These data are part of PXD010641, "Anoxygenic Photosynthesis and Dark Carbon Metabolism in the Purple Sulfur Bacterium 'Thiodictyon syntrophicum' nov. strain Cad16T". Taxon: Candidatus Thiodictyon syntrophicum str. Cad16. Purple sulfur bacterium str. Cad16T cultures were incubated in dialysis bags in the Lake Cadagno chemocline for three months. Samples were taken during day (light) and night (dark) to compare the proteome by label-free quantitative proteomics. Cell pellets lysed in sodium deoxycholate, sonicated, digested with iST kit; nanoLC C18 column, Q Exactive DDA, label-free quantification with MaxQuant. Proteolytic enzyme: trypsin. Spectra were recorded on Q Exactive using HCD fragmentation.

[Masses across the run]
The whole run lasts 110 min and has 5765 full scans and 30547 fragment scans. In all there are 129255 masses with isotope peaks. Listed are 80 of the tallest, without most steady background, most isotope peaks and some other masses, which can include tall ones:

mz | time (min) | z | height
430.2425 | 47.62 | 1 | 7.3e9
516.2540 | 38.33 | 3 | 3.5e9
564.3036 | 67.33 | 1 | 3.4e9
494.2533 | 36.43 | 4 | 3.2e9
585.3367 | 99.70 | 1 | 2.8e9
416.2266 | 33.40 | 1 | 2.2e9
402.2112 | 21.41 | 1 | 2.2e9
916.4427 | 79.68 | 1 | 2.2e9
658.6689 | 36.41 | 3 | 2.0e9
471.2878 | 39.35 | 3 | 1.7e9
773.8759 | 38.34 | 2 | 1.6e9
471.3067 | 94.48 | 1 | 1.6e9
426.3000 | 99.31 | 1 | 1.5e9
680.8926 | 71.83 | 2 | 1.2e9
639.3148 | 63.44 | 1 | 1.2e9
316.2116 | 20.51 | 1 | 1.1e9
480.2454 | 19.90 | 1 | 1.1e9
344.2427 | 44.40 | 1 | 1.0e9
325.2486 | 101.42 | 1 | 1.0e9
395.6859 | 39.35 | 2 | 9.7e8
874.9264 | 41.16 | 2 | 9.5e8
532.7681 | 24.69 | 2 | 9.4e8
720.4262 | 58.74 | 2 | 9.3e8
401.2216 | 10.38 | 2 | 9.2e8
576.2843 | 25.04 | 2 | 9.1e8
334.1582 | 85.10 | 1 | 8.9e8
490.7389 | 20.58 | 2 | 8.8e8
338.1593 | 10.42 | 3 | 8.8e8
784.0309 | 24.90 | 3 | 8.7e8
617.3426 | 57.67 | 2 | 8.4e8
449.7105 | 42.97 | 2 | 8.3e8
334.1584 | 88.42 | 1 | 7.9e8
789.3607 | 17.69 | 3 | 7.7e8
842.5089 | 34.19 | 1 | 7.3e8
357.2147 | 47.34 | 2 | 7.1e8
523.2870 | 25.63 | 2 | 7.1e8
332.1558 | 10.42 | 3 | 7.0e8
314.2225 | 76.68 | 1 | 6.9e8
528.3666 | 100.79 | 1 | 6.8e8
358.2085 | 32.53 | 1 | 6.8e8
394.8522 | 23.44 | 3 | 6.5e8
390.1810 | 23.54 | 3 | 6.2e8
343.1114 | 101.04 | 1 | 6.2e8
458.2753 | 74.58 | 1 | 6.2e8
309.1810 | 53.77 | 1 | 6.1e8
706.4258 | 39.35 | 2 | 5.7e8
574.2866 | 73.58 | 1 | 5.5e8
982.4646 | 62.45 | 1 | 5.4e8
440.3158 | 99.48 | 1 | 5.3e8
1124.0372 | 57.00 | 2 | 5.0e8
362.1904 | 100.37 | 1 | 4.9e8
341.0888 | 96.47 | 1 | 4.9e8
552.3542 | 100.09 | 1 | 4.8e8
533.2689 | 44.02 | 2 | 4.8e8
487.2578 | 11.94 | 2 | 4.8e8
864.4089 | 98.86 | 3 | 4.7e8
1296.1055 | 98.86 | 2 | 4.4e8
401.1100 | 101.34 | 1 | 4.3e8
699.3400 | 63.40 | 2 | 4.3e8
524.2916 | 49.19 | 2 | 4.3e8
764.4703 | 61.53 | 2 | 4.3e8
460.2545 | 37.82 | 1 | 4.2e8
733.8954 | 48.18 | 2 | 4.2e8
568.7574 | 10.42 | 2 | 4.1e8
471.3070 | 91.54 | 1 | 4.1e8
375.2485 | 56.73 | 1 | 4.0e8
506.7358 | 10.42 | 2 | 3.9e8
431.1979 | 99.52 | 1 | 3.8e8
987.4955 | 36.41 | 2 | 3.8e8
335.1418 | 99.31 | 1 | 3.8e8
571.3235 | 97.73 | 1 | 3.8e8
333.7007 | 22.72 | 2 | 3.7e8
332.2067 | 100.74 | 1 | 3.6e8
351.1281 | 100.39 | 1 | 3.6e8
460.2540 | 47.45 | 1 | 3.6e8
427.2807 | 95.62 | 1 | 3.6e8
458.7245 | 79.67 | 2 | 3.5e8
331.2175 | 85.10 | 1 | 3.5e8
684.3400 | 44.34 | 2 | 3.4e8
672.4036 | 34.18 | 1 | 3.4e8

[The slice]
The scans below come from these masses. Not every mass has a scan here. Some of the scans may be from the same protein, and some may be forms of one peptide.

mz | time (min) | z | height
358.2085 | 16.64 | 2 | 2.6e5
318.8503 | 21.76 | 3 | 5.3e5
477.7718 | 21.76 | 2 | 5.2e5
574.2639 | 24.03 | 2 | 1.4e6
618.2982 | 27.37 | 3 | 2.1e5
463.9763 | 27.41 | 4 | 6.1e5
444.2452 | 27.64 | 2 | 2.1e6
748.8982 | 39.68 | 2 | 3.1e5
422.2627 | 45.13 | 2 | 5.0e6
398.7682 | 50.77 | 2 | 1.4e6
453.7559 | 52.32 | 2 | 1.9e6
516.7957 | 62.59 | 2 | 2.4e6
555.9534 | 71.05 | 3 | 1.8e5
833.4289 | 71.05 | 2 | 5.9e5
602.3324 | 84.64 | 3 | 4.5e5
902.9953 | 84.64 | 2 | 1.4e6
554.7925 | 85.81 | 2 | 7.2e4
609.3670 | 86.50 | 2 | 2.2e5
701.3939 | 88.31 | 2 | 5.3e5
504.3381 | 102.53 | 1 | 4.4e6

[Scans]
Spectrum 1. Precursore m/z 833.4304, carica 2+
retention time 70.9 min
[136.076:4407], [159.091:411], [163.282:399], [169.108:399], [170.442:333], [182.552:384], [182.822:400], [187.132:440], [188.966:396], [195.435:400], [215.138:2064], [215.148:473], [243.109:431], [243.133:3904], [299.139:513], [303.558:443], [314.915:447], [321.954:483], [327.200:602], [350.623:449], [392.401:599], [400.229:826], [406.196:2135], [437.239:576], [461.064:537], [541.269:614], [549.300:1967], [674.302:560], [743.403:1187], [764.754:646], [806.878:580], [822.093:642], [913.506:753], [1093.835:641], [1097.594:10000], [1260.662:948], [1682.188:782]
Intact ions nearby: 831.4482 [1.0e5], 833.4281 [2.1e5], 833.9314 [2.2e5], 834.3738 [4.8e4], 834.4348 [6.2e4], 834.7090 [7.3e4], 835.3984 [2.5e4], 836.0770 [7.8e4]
Proposed peptide: ELYYPSGIEITPGAR
Reliability: probable
Not ruled out: none close
Protein: Uncharacterized protein (THSYN_00185, A0A2K8U3B2, Candidatus Thiodictyon)
Labelled peaks:
m/z 136.08: imm(Y)
m/z 215.14: a2
m/z 243.13: b2
m/z 400.23: y4
m/z 406.20: b3
m/z 549.30: y11^2
m/z 743.40: y7
m/z 913.51: y9
m/z 1097.59: y11
m/z 1260.66: y12

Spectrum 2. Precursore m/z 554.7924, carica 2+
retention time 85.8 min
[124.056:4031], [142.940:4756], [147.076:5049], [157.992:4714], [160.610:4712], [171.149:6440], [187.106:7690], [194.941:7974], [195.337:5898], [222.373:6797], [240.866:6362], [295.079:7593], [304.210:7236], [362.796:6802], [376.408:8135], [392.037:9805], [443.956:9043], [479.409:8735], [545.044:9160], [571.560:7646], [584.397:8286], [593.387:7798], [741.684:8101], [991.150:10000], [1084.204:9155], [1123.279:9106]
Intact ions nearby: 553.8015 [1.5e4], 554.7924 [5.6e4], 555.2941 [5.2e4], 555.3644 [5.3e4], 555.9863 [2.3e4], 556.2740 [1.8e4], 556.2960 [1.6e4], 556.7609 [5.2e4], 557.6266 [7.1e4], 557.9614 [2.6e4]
Proposed peptide: unknown

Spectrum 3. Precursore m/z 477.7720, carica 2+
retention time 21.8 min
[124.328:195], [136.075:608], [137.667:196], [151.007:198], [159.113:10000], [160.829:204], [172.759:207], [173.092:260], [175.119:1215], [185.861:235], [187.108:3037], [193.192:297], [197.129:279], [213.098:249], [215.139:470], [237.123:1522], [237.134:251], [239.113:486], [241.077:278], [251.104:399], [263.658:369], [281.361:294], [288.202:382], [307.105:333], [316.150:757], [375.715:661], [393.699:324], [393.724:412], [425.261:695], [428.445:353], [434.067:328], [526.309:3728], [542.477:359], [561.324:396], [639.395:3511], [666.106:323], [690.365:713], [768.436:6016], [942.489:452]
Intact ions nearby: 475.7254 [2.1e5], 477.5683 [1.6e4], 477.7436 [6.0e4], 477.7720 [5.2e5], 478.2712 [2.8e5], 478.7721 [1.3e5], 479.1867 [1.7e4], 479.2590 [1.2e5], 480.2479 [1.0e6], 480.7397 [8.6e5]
Proposed peptide: SVEITHLR
Reliability: secure
Not ruled out: none close
Protein: Mg-protoporphyrin IX chelatase (THSYN_32265, A0A2K8UJ26, Candidatus Thiodictyon)
Labelled peaks:
m/z 159.11: a2
m/z 175.12: y1
m/z 187.11: b2
m/z 197.13: internal IT-H2O
m/z 215.14: internal IT
m/z 239.11: internal TH
m/z 263.66: y4^2
m/z 288.20: y2
m/z 316.15: b3
m/z 375.72: y6-H2O^2
m/z 425.26: y3
m/z 526.31: y4
m/z 639.40: y5
m/z 768.44: y6

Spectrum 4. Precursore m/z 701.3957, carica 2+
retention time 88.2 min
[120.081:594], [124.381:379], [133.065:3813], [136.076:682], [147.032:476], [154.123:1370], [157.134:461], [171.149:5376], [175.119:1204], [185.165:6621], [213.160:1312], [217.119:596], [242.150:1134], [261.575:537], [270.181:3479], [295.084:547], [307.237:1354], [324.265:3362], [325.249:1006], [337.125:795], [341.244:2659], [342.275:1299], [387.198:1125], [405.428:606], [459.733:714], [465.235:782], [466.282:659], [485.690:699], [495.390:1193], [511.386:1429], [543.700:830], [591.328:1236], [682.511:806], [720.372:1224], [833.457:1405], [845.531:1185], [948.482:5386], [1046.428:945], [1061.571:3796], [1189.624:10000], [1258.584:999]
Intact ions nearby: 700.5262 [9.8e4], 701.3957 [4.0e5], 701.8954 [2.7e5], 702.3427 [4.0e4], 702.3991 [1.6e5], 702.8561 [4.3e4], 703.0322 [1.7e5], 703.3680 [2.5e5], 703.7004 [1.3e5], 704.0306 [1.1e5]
Proposed peptide: VIGALDLEMALTR
Reliability: secure
Not ruled out: none close
Protein: Mg-protoporphyrin IX chelatase (THSYN_32265, A0A2K8UJ26, Candidatus Thiodictyon)
Labelled peaks:
m/z 175.12: y1
m/z 185.17: a2
m/z 213.16: b2
m/z 242.15: internal IGA
m/z 270.18: b3
m/z 591.33: y5
m/z 720.37: y6
m/z 833.46: y7
m/z 948.48: y8
m/z 1061.57: y9
m/z 1189.62: y11

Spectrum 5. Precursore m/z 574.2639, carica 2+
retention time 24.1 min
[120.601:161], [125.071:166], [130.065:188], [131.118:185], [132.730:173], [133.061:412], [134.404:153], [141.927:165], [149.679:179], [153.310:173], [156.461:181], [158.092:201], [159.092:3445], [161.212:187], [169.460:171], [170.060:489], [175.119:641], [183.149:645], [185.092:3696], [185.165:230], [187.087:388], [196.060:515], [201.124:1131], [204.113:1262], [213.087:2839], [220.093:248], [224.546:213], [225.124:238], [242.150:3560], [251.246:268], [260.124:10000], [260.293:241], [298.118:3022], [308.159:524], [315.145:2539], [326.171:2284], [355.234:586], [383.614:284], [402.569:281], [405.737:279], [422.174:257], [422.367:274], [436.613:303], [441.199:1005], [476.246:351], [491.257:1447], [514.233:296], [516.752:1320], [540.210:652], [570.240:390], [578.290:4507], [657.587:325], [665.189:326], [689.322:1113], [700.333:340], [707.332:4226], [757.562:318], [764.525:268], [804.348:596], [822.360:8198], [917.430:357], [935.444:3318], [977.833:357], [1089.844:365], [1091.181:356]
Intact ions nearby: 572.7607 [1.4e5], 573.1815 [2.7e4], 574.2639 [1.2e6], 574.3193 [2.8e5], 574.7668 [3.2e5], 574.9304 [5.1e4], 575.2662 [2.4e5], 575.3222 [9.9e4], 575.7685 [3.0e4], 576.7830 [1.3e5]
Proposed peptide: DPLDESGSTAR
Reliability: secure
Not ruled out: none close
Protein: Mg-protoporphyrin IX chelatase (THSYN_32265, A0A2K8UJ26, Candidatus Thiodictyon)
Labelled peaks:
m/z 158.09: y1-NH3
m/z 175.12: y1
m/z 185.09: a2
m/z 213.09: b2
m/z 260.12: internal STA
m/z 308.16: b3-H2O
m/z 326.17: b3
m/z 441.20: b4
m/z 491.26: y5
m/z 516.75: y10^2
m/z 570.24: b5
m/z 578.29: y6
m/z 689.32: y7-H2O
m/z 707.33: y7
m/z 804.35: y8-H2O
m/z 822.36: y8
m/z 917.43: y9-H2O
m/z 935.44: y9

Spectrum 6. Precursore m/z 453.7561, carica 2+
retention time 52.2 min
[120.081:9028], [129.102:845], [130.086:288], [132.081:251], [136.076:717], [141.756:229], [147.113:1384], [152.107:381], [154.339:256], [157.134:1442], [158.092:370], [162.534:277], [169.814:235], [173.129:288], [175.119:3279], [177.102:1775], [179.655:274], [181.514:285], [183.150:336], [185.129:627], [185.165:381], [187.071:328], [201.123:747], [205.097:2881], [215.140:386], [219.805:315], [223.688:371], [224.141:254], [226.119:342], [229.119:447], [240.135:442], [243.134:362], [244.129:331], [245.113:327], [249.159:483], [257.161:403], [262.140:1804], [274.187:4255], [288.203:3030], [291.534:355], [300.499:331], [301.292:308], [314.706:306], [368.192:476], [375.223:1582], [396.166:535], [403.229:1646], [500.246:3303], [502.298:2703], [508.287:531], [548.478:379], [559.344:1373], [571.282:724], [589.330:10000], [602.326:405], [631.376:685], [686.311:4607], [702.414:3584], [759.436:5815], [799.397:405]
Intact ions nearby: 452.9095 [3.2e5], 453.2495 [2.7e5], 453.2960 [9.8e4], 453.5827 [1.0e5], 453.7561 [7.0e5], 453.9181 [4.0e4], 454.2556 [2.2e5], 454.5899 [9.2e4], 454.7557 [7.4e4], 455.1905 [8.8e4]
Proposed peptide: FGLSVEVR
Reliability: secure
Not ruled out: none close
Protein: Mg-protoporphyrin IX chelatase (THSYN_32265, A0A2K8UJ26, Candidatus Thiodictyon)
Labelled peaks:
m/z 120.08: imm(F)
m/z 158.09: y1-NH3
m/z 173.13: internal LS-CO
m/z 175.12: y1
m/z 177.10: a2
m/z 201.12: internal LS
m/z 205.10: b2
m/z 229.12: internal VE
m/z 257.16: y2-NH3
m/z 274.19: y2
m/z 403.23: y3
m/z 502.30: y4
m/z 589.33: y5
m/z 702.41: y6
m/z 759.44: y7

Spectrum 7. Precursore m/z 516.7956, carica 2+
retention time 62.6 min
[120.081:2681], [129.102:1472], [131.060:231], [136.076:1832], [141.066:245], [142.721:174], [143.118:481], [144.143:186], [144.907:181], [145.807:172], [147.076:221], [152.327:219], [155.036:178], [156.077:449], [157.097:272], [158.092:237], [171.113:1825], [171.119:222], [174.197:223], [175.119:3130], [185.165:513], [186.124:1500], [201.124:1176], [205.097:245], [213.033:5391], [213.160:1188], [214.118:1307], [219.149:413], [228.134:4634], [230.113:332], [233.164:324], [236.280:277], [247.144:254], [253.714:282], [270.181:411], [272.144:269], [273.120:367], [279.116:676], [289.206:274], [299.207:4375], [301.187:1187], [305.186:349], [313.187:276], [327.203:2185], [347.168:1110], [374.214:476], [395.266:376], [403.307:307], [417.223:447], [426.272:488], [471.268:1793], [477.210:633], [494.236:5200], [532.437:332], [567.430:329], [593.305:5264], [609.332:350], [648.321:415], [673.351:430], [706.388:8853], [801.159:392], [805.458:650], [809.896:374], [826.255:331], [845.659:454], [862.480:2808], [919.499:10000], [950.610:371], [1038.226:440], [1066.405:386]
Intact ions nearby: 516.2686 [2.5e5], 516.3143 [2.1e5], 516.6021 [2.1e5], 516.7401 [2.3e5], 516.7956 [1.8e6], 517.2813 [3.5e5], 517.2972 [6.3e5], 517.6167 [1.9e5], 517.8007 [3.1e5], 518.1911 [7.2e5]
Proposed peptide: IGGVLVFGDR
Reliability: secure
Not ruled out: none close
Protein: Mg-protoporphyrin IX chelatase (THSYN_32265, A0A2K8UJ26, Candidatus Thiodictyon)
Labelled peaks:
m/z 120.08: imm(F)
m/z 129.10: internal GV-CO
m/z 143.12: a2
m/z 157.10: internal GV
m/z 158.09: y1-NH3
m/z 171.11: b2
m/z 175.12: y1
m/z 185.17: internal VL-CO
m/z 205.10: internal FG
m/z 213.16: internal VL
m/z 214.12: internal GGV
m/z 219.15: internal VF-CO
m/z 228.13: b3
m/z 247.14: internal VF
m/z 270.18: internal GVL
m/z 273.12: y2-NH3
m/z 299.21: a4
m/z 327.20: b4
m/z 347.17: y3
m/z 477.21: y4-NH3
m/z 494.24: y4
m/z 593.31: y5
m/z 706.39: y6
m/z 805.46: y7
m/z 862.48: y8
m/z 919.50: y9

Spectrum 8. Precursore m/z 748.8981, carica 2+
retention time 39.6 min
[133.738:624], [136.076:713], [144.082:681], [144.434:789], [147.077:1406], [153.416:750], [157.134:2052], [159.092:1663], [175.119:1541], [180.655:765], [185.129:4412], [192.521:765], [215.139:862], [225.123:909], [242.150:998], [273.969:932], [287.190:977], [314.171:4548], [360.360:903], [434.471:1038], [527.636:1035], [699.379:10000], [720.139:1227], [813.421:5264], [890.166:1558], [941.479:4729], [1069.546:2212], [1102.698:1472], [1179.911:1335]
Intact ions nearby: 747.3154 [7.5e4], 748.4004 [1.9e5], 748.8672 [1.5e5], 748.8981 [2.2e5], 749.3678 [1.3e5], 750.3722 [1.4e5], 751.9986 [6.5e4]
Proposed peptide: LAELQQNPDAVAAR at M+1
Reliability: secure
Not ruled out: none close
Protein: SH3b domain-containing protein (THSYN_06110, A0A2K8UGF9, Candidatus Thiodictyon)
Labelled peaks:
m/z 157.13: a2
m/z 175.12: y1
m/z 185.13: b2
m/z 242.15: internal LQ
m/z 314.17: b3
m/z 699.38: y7
m/z 813.42: y8
m/z 941.48: y9
m/z 1069.55: y10

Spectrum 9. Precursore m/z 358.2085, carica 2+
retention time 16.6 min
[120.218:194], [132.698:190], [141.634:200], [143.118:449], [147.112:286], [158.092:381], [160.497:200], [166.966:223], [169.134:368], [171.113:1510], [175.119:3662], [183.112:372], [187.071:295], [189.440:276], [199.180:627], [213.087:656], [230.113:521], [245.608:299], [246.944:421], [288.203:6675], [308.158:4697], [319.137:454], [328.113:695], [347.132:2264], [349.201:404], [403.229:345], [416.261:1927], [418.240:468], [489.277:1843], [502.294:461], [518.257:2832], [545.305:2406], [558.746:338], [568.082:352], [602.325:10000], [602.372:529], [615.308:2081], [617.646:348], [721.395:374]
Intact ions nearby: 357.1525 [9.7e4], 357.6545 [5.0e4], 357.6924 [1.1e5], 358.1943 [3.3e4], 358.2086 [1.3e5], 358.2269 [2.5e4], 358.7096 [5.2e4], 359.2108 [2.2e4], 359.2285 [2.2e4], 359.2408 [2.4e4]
Proposed peptide: LGAGELR
Reliability: uncertain
Not ruled out: AVEGAIR (outside chance)
More than one peptide fits the precursor and some of the fragments.
Protein: Ribonuclease 3 (rnc, A0A2K8UDM0, Candidatus Thiodictyon), if the peptide is right
Labelled peaks under the best match:
m/z 143.12: a2
m/z 158.09: y1-NH3
m/z 171.11: b2
m/z 175.12: y1
m/z 187.07: internal GE
m/z 288.20: y2
m/z 349.20: p-H2O^2
m/z 545.31: y5
m/z 602.33: y6

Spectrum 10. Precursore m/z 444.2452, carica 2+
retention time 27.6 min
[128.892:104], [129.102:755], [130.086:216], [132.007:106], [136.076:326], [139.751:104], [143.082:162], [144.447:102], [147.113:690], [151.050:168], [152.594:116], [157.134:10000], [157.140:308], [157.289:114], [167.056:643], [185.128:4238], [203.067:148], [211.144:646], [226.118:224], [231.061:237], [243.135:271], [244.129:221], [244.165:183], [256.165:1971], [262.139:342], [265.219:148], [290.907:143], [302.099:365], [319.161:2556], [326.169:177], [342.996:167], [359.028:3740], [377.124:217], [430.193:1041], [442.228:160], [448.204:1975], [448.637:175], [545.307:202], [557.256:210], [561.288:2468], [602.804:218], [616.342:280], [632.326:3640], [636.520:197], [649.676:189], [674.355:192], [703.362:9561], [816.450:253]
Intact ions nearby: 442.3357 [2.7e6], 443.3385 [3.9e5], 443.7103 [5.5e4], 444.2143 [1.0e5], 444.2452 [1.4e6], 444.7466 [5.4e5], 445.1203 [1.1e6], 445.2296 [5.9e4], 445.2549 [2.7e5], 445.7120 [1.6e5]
Proposed peptide: ALAALEGDK
Reliability: secure
Not ruled out: none close
Protein: Mg-protoporphyrin IX chelatase (THSYN_32265, A0A2K8UJ26, Candidatus Thiodictyon)
Labelled peaks:
m/z 129.10: y1-H2O
m/z 130.09: y1-NH3
m/z 143.08: internal AA
m/z 147.11: y1
m/z 157.13: a2
m/z 185.13: b2
m/z 243.14: internal LE
m/z 244.13: y2-H2O
m/z 256.17: b3
m/z 262.14: y2
m/z 302.10: internal EGD
m/z 319.16: y3
m/z 430.19: y4-H2O
m/z 448.20: y4
m/z 561.29: y5
m/z 632.33: y6
m/z 703.36: y7
m/z 816.45: y8

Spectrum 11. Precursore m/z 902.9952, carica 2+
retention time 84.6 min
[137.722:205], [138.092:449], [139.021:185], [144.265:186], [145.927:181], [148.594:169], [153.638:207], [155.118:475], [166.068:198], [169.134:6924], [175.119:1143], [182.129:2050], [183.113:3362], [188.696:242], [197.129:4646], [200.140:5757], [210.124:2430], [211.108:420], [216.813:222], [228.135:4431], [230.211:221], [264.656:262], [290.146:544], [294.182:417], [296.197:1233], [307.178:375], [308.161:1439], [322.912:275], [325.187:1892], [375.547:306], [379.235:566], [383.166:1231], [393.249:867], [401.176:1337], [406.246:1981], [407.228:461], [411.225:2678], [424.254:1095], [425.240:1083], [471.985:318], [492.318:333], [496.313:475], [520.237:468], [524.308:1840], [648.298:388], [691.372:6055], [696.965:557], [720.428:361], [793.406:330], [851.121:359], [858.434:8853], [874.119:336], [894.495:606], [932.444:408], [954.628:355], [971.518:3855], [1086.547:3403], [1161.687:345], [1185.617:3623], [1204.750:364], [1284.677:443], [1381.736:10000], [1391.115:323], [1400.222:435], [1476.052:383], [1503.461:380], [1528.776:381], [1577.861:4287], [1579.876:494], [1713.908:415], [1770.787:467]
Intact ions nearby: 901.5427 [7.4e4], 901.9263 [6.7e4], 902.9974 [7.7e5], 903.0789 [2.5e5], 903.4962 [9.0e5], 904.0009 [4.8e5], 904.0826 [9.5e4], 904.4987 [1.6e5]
Proposed peptide: QVPVPVVDLPLGATEDR
Reliability: secure
Not ruled out: none close
Protein: Mg-protoporphyrin IX chelatase (THSYN_32265, A0A2K8UJ26, Candidatus Thiodictyon)
Labelled peaks:
m/z 169.13: internal VP-CO
m/z 175.12: y1
m/z 197.13: internal VP
m/z 200.14: a2
m/z 210.12: b2-H2O
m/z 211.11: b2-NH3
m/z 228.14: b2
m/z 290.15: y2
m/z 294.18: internal PVP
m/z 296.20: internal VPV
m/z 307.18: b3-H2O
m/z 308.16: b3-NH3
m/z 325.19: b3
m/z 393.25: internal VPVP
m/z 401.18: y3-H2O
m/z 406.25: b4-H2O
m/z 407.23: b4-NH3
m/z 411.23: internal PVVD
m/z 424.25: b4
m/z 425.24: internal VDLP
m/z 492.32: internal PVPVV
m/z 520.24: y4
m/z 524.31: internal PVVDL
m/z 648.30: y6
m/z 691.37: y13^2
m/z 858.43: y8
m/z 971.52: y9
m/z 1086.55: y10
m/z 1185.62: y11
m/z 1284.68: y12
m/z 1381.74: y13
m/z 1577.86: y15

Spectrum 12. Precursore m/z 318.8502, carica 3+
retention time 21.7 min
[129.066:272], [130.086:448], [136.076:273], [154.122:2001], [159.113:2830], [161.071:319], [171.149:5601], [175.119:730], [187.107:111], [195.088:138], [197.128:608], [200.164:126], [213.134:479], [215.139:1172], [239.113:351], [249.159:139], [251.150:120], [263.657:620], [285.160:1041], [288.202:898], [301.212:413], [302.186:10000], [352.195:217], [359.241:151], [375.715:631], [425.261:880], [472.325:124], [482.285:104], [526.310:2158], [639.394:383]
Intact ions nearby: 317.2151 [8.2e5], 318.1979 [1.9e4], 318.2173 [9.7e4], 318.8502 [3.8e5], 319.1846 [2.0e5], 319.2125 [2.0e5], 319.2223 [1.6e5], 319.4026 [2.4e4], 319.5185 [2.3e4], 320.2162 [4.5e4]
Same neutral mass as scan 3, at another charge and at about the same time. Shared peaks include scan 3's b2, y1, y2, y3, y4, y4^2 and y5.
Proposed peptide: SVEITHLR
Reliability: secure
Not ruled out: none close
Protein: Mg-protoporphyrin IX chelatase (THSYN_32265, A0A2K8UJ26, Candidatus Thiodictyon)
Labelled peaks:
m/z 159.11: a2
m/z 175.12: y1
m/z 187.11: b2
m/z 213.13: y3^2
m/z 263.66: y4^2
m/z 288.20: y2
m/z 352.20: internal ITH
m/z 375.72: y6-H2O^2
m/z 425.26: y3
m/z 526.31: y4
m/z 639.39: y5

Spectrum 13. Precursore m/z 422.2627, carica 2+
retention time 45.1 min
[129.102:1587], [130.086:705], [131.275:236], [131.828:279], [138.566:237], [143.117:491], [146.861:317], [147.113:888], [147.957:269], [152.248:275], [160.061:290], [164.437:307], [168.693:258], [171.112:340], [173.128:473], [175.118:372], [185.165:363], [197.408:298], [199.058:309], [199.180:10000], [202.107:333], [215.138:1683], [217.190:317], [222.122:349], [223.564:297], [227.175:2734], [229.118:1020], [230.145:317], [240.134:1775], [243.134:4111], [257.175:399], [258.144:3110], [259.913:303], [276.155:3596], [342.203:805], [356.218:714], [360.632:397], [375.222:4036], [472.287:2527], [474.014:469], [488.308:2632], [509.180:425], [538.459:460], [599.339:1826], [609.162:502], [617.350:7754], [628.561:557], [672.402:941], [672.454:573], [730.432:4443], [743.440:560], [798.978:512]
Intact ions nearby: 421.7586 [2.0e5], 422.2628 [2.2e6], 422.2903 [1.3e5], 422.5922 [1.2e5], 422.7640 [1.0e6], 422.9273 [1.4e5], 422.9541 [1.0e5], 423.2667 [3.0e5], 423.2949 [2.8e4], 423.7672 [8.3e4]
Proposed peptide: LLEIVEK
Reliability: secure
Not ruled out: none close
Protein: Small ribosomal subunit protein uS17 (rpsQ, A0A2K8UDL4, Candidatus Thiodictyon)
Labelled peaks:
m/z 129.10: y1-H2O
m/z 130.09: y1-NH3
m/z 147.11: y1
m/z 199.18: a2
m/z 215.14: internal LE-CO
m/z 227.18: b2
m/z 229.12: internal VE
m/z 243.13: internal LE
m/z 258.14: y2-H2O
m/z 276.16: y2
m/z 342.20: internal EIV
m/z 356.22: b3
m/z 375.22: y3
m/z 488.31: y4
m/z 599.34: y5-H2O
m/z 617.35: y5
m/z 730.43: y6

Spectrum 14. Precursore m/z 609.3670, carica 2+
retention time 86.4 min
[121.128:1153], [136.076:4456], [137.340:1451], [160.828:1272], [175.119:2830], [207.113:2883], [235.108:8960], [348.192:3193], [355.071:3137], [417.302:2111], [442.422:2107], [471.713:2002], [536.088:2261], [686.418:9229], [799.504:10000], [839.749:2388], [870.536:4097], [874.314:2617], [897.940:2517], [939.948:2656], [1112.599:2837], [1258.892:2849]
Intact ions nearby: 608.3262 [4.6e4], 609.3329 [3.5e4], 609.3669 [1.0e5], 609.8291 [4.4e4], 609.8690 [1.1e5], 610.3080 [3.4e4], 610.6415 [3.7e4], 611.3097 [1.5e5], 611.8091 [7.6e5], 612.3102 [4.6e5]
Proposed peptide: YALALGELLVR
Reliability: secure
Not ruled out: none close
Protein: ADP-ribosylglycohydrolase (THSYN_25595, A0A2K8UEJ7, Candidatus Thiodictyon)
Labelled peaks:
m/z 136.08: imm(Y)
m/z 175.12: y1
m/z 207.11: a2
m/z 235.11: b2
m/z 348.19: b3
m/z 686.42: y6
m/z 799.50: y7
m/z 870.54: y8

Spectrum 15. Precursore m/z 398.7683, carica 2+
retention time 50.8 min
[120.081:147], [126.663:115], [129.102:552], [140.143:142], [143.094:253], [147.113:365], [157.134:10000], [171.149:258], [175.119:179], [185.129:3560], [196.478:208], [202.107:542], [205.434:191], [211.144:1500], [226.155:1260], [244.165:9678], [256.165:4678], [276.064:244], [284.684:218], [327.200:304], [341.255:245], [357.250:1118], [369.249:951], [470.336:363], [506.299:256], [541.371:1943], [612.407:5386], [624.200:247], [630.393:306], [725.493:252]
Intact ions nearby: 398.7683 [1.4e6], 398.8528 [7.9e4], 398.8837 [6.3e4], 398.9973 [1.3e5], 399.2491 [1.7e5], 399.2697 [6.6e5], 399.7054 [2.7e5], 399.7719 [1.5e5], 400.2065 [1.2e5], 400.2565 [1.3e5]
Proposed peptide: ALAALLPK
Reliability: secure
Not ruled out: none close
Protein: Mg-protoporphyrin IX chelatase (THSYN_32265, A0A2K8UJ26, Candidatus Thiodictyon)
Labelled peaks:
m/z 129.10: y1-H2O
m/z 147.11: y1
m/z 157.13: a2
m/z 185.13: b2
m/z 211.14: internal LP
m/z 226.16: y2-H2O
m/z 244.17: y2
m/z 256.17: b3
m/z 327.20: b4
m/z 357.25: y3
m/z 369.25: internal LAAL
m/z 470.34: y4
m/z 541.37: y5
m/z 612.41: y6
m/z 725.49: y7

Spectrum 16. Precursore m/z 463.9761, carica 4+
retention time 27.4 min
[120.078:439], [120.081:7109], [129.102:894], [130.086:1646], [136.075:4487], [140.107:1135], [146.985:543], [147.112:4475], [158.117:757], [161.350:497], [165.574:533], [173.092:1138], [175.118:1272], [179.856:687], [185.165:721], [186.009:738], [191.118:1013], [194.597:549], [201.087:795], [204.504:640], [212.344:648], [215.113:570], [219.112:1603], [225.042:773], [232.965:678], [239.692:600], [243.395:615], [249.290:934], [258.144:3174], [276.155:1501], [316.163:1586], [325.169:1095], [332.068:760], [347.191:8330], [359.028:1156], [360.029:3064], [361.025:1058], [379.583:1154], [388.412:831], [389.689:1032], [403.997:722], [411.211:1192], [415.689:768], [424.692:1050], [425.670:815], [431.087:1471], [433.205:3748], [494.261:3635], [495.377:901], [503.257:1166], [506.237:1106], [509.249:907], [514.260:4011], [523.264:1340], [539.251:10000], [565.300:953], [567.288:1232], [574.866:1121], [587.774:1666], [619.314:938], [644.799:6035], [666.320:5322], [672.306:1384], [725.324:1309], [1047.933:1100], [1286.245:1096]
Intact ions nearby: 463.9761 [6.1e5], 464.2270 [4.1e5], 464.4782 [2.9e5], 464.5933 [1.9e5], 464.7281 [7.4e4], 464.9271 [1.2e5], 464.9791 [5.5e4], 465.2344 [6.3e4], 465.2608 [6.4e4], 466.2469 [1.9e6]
Proposed peptide: LRDEYERDPNAFAEK
Reliability: secure
Not ruled out: none close
Protein: Mg-protoporphyrin IX chelatase (THSYN_32265, A0A2K8UJ26, Candidatus Thiodictyon)
Labelled peaks:
m/z 120.08: imm(F)
m/z 129.10: y1-H2O
m/z 130.09: y1-NH3
m/z 136.08: imm(Y)
m/z 147.11: y1
m/z 173.09: internal AE-CO
m/z 191.12: internal AF-CO
m/z 201.09: internal AE
m/z 219.11: internal AF
m/z 258.14: y2-H2O
m/z 276.16: y2
m/z 347.19: y3
m/z 494.26: y4
m/z 514.26: b4
m/z 539.25: b8^2
m/z 565.30: y5
m/z 587.77: b9^2
m/z 644.80: b10^2

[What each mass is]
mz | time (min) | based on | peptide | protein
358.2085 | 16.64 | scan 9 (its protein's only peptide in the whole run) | LGAGELR (only a guess) | rnc, if the peptide is right (rests on one peptide)
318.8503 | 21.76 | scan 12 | SVEITHLR | Mg-protoporphyrin IX chelatase (A0A2K8UJ26)
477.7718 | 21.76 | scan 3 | SVEITHLR | Mg-protoporphyrin IX chelatase (A0A2K8UJ26)
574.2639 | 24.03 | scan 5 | DPLDESGSTAR | Mg-protoporphyrin IX chelatase (A0A2K8UJ26)
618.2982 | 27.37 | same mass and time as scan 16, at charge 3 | LRDEYERDPNAFAEK | Mg-protoporphyrin IX chelatase (A0A2K8UJ26)
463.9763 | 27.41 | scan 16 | LRDEYERDPNAFAEK | Mg-protoporphyrin IX chelatase (A0A2K8UJ26)
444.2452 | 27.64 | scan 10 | ALAALEGDK | Mg-protoporphyrin IX chelatase (A0A2K8UJ26)
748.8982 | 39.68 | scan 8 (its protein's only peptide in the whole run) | LAELQQNPDAVAAR at M+1 | SH3b domain-containing protein (A0A2K8UGF9) (rests on one peptide)
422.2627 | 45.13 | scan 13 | LLEIVEK | rpsQ
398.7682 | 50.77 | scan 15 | ALAALLPK | Mg-protoporphyrin IX chelatase (A0A2K8UJ26)
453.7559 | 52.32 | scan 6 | FGLSVEVR | Mg-protoporphyrin IX chelatase (A0A2K8UJ26)
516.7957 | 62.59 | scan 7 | IGGVLVFGDR | Mg-protoporphyrin IX chelatase (A0A2K8UJ26)
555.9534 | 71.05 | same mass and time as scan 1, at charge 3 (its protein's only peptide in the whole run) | ELYYPSGIEITPGAR | Uncharacterized protein (A0A2K8U3B2) (rests on one peptide)
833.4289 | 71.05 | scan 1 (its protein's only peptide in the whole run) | ELYYPSGIEITPGAR | Uncharacterized protein (A0A2K8U3B2) (rests on one peptide)
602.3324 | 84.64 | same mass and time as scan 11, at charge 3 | QVPVPVVDLPLGATEDR | Mg-protoporphyrin IX chelatase (A0A2K8UJ26)
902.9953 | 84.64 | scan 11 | QVPVPVVDLPLGATEDR | Mg-protoporphyrin IX chelatase (A0A2K8UJ26)
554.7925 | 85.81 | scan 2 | unknown | -
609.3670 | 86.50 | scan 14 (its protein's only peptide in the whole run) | YALALGELLVR | ADP-ribosylglycohydrolase (A0A2K8UEJ7) (rests on one peptide)
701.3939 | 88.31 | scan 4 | VIGALDLEMALTR | Mg-protoporphyrin IX chelatase (A0A2K8UJ26)
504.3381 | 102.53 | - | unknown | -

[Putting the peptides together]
- Scans 3, 4, 5, 6, 7, 10, 11, 12, 15 and 16: 9 peptides of Mg-protoporphyrin IX chelatase (THSYN_32265, A0A2K8UJ26, Candidatus Thiodictyon). These scans cover residues 29-38, 48-55, 92-121, 200-207, 221-235, 291-307 and 321-331 of its 342 residues.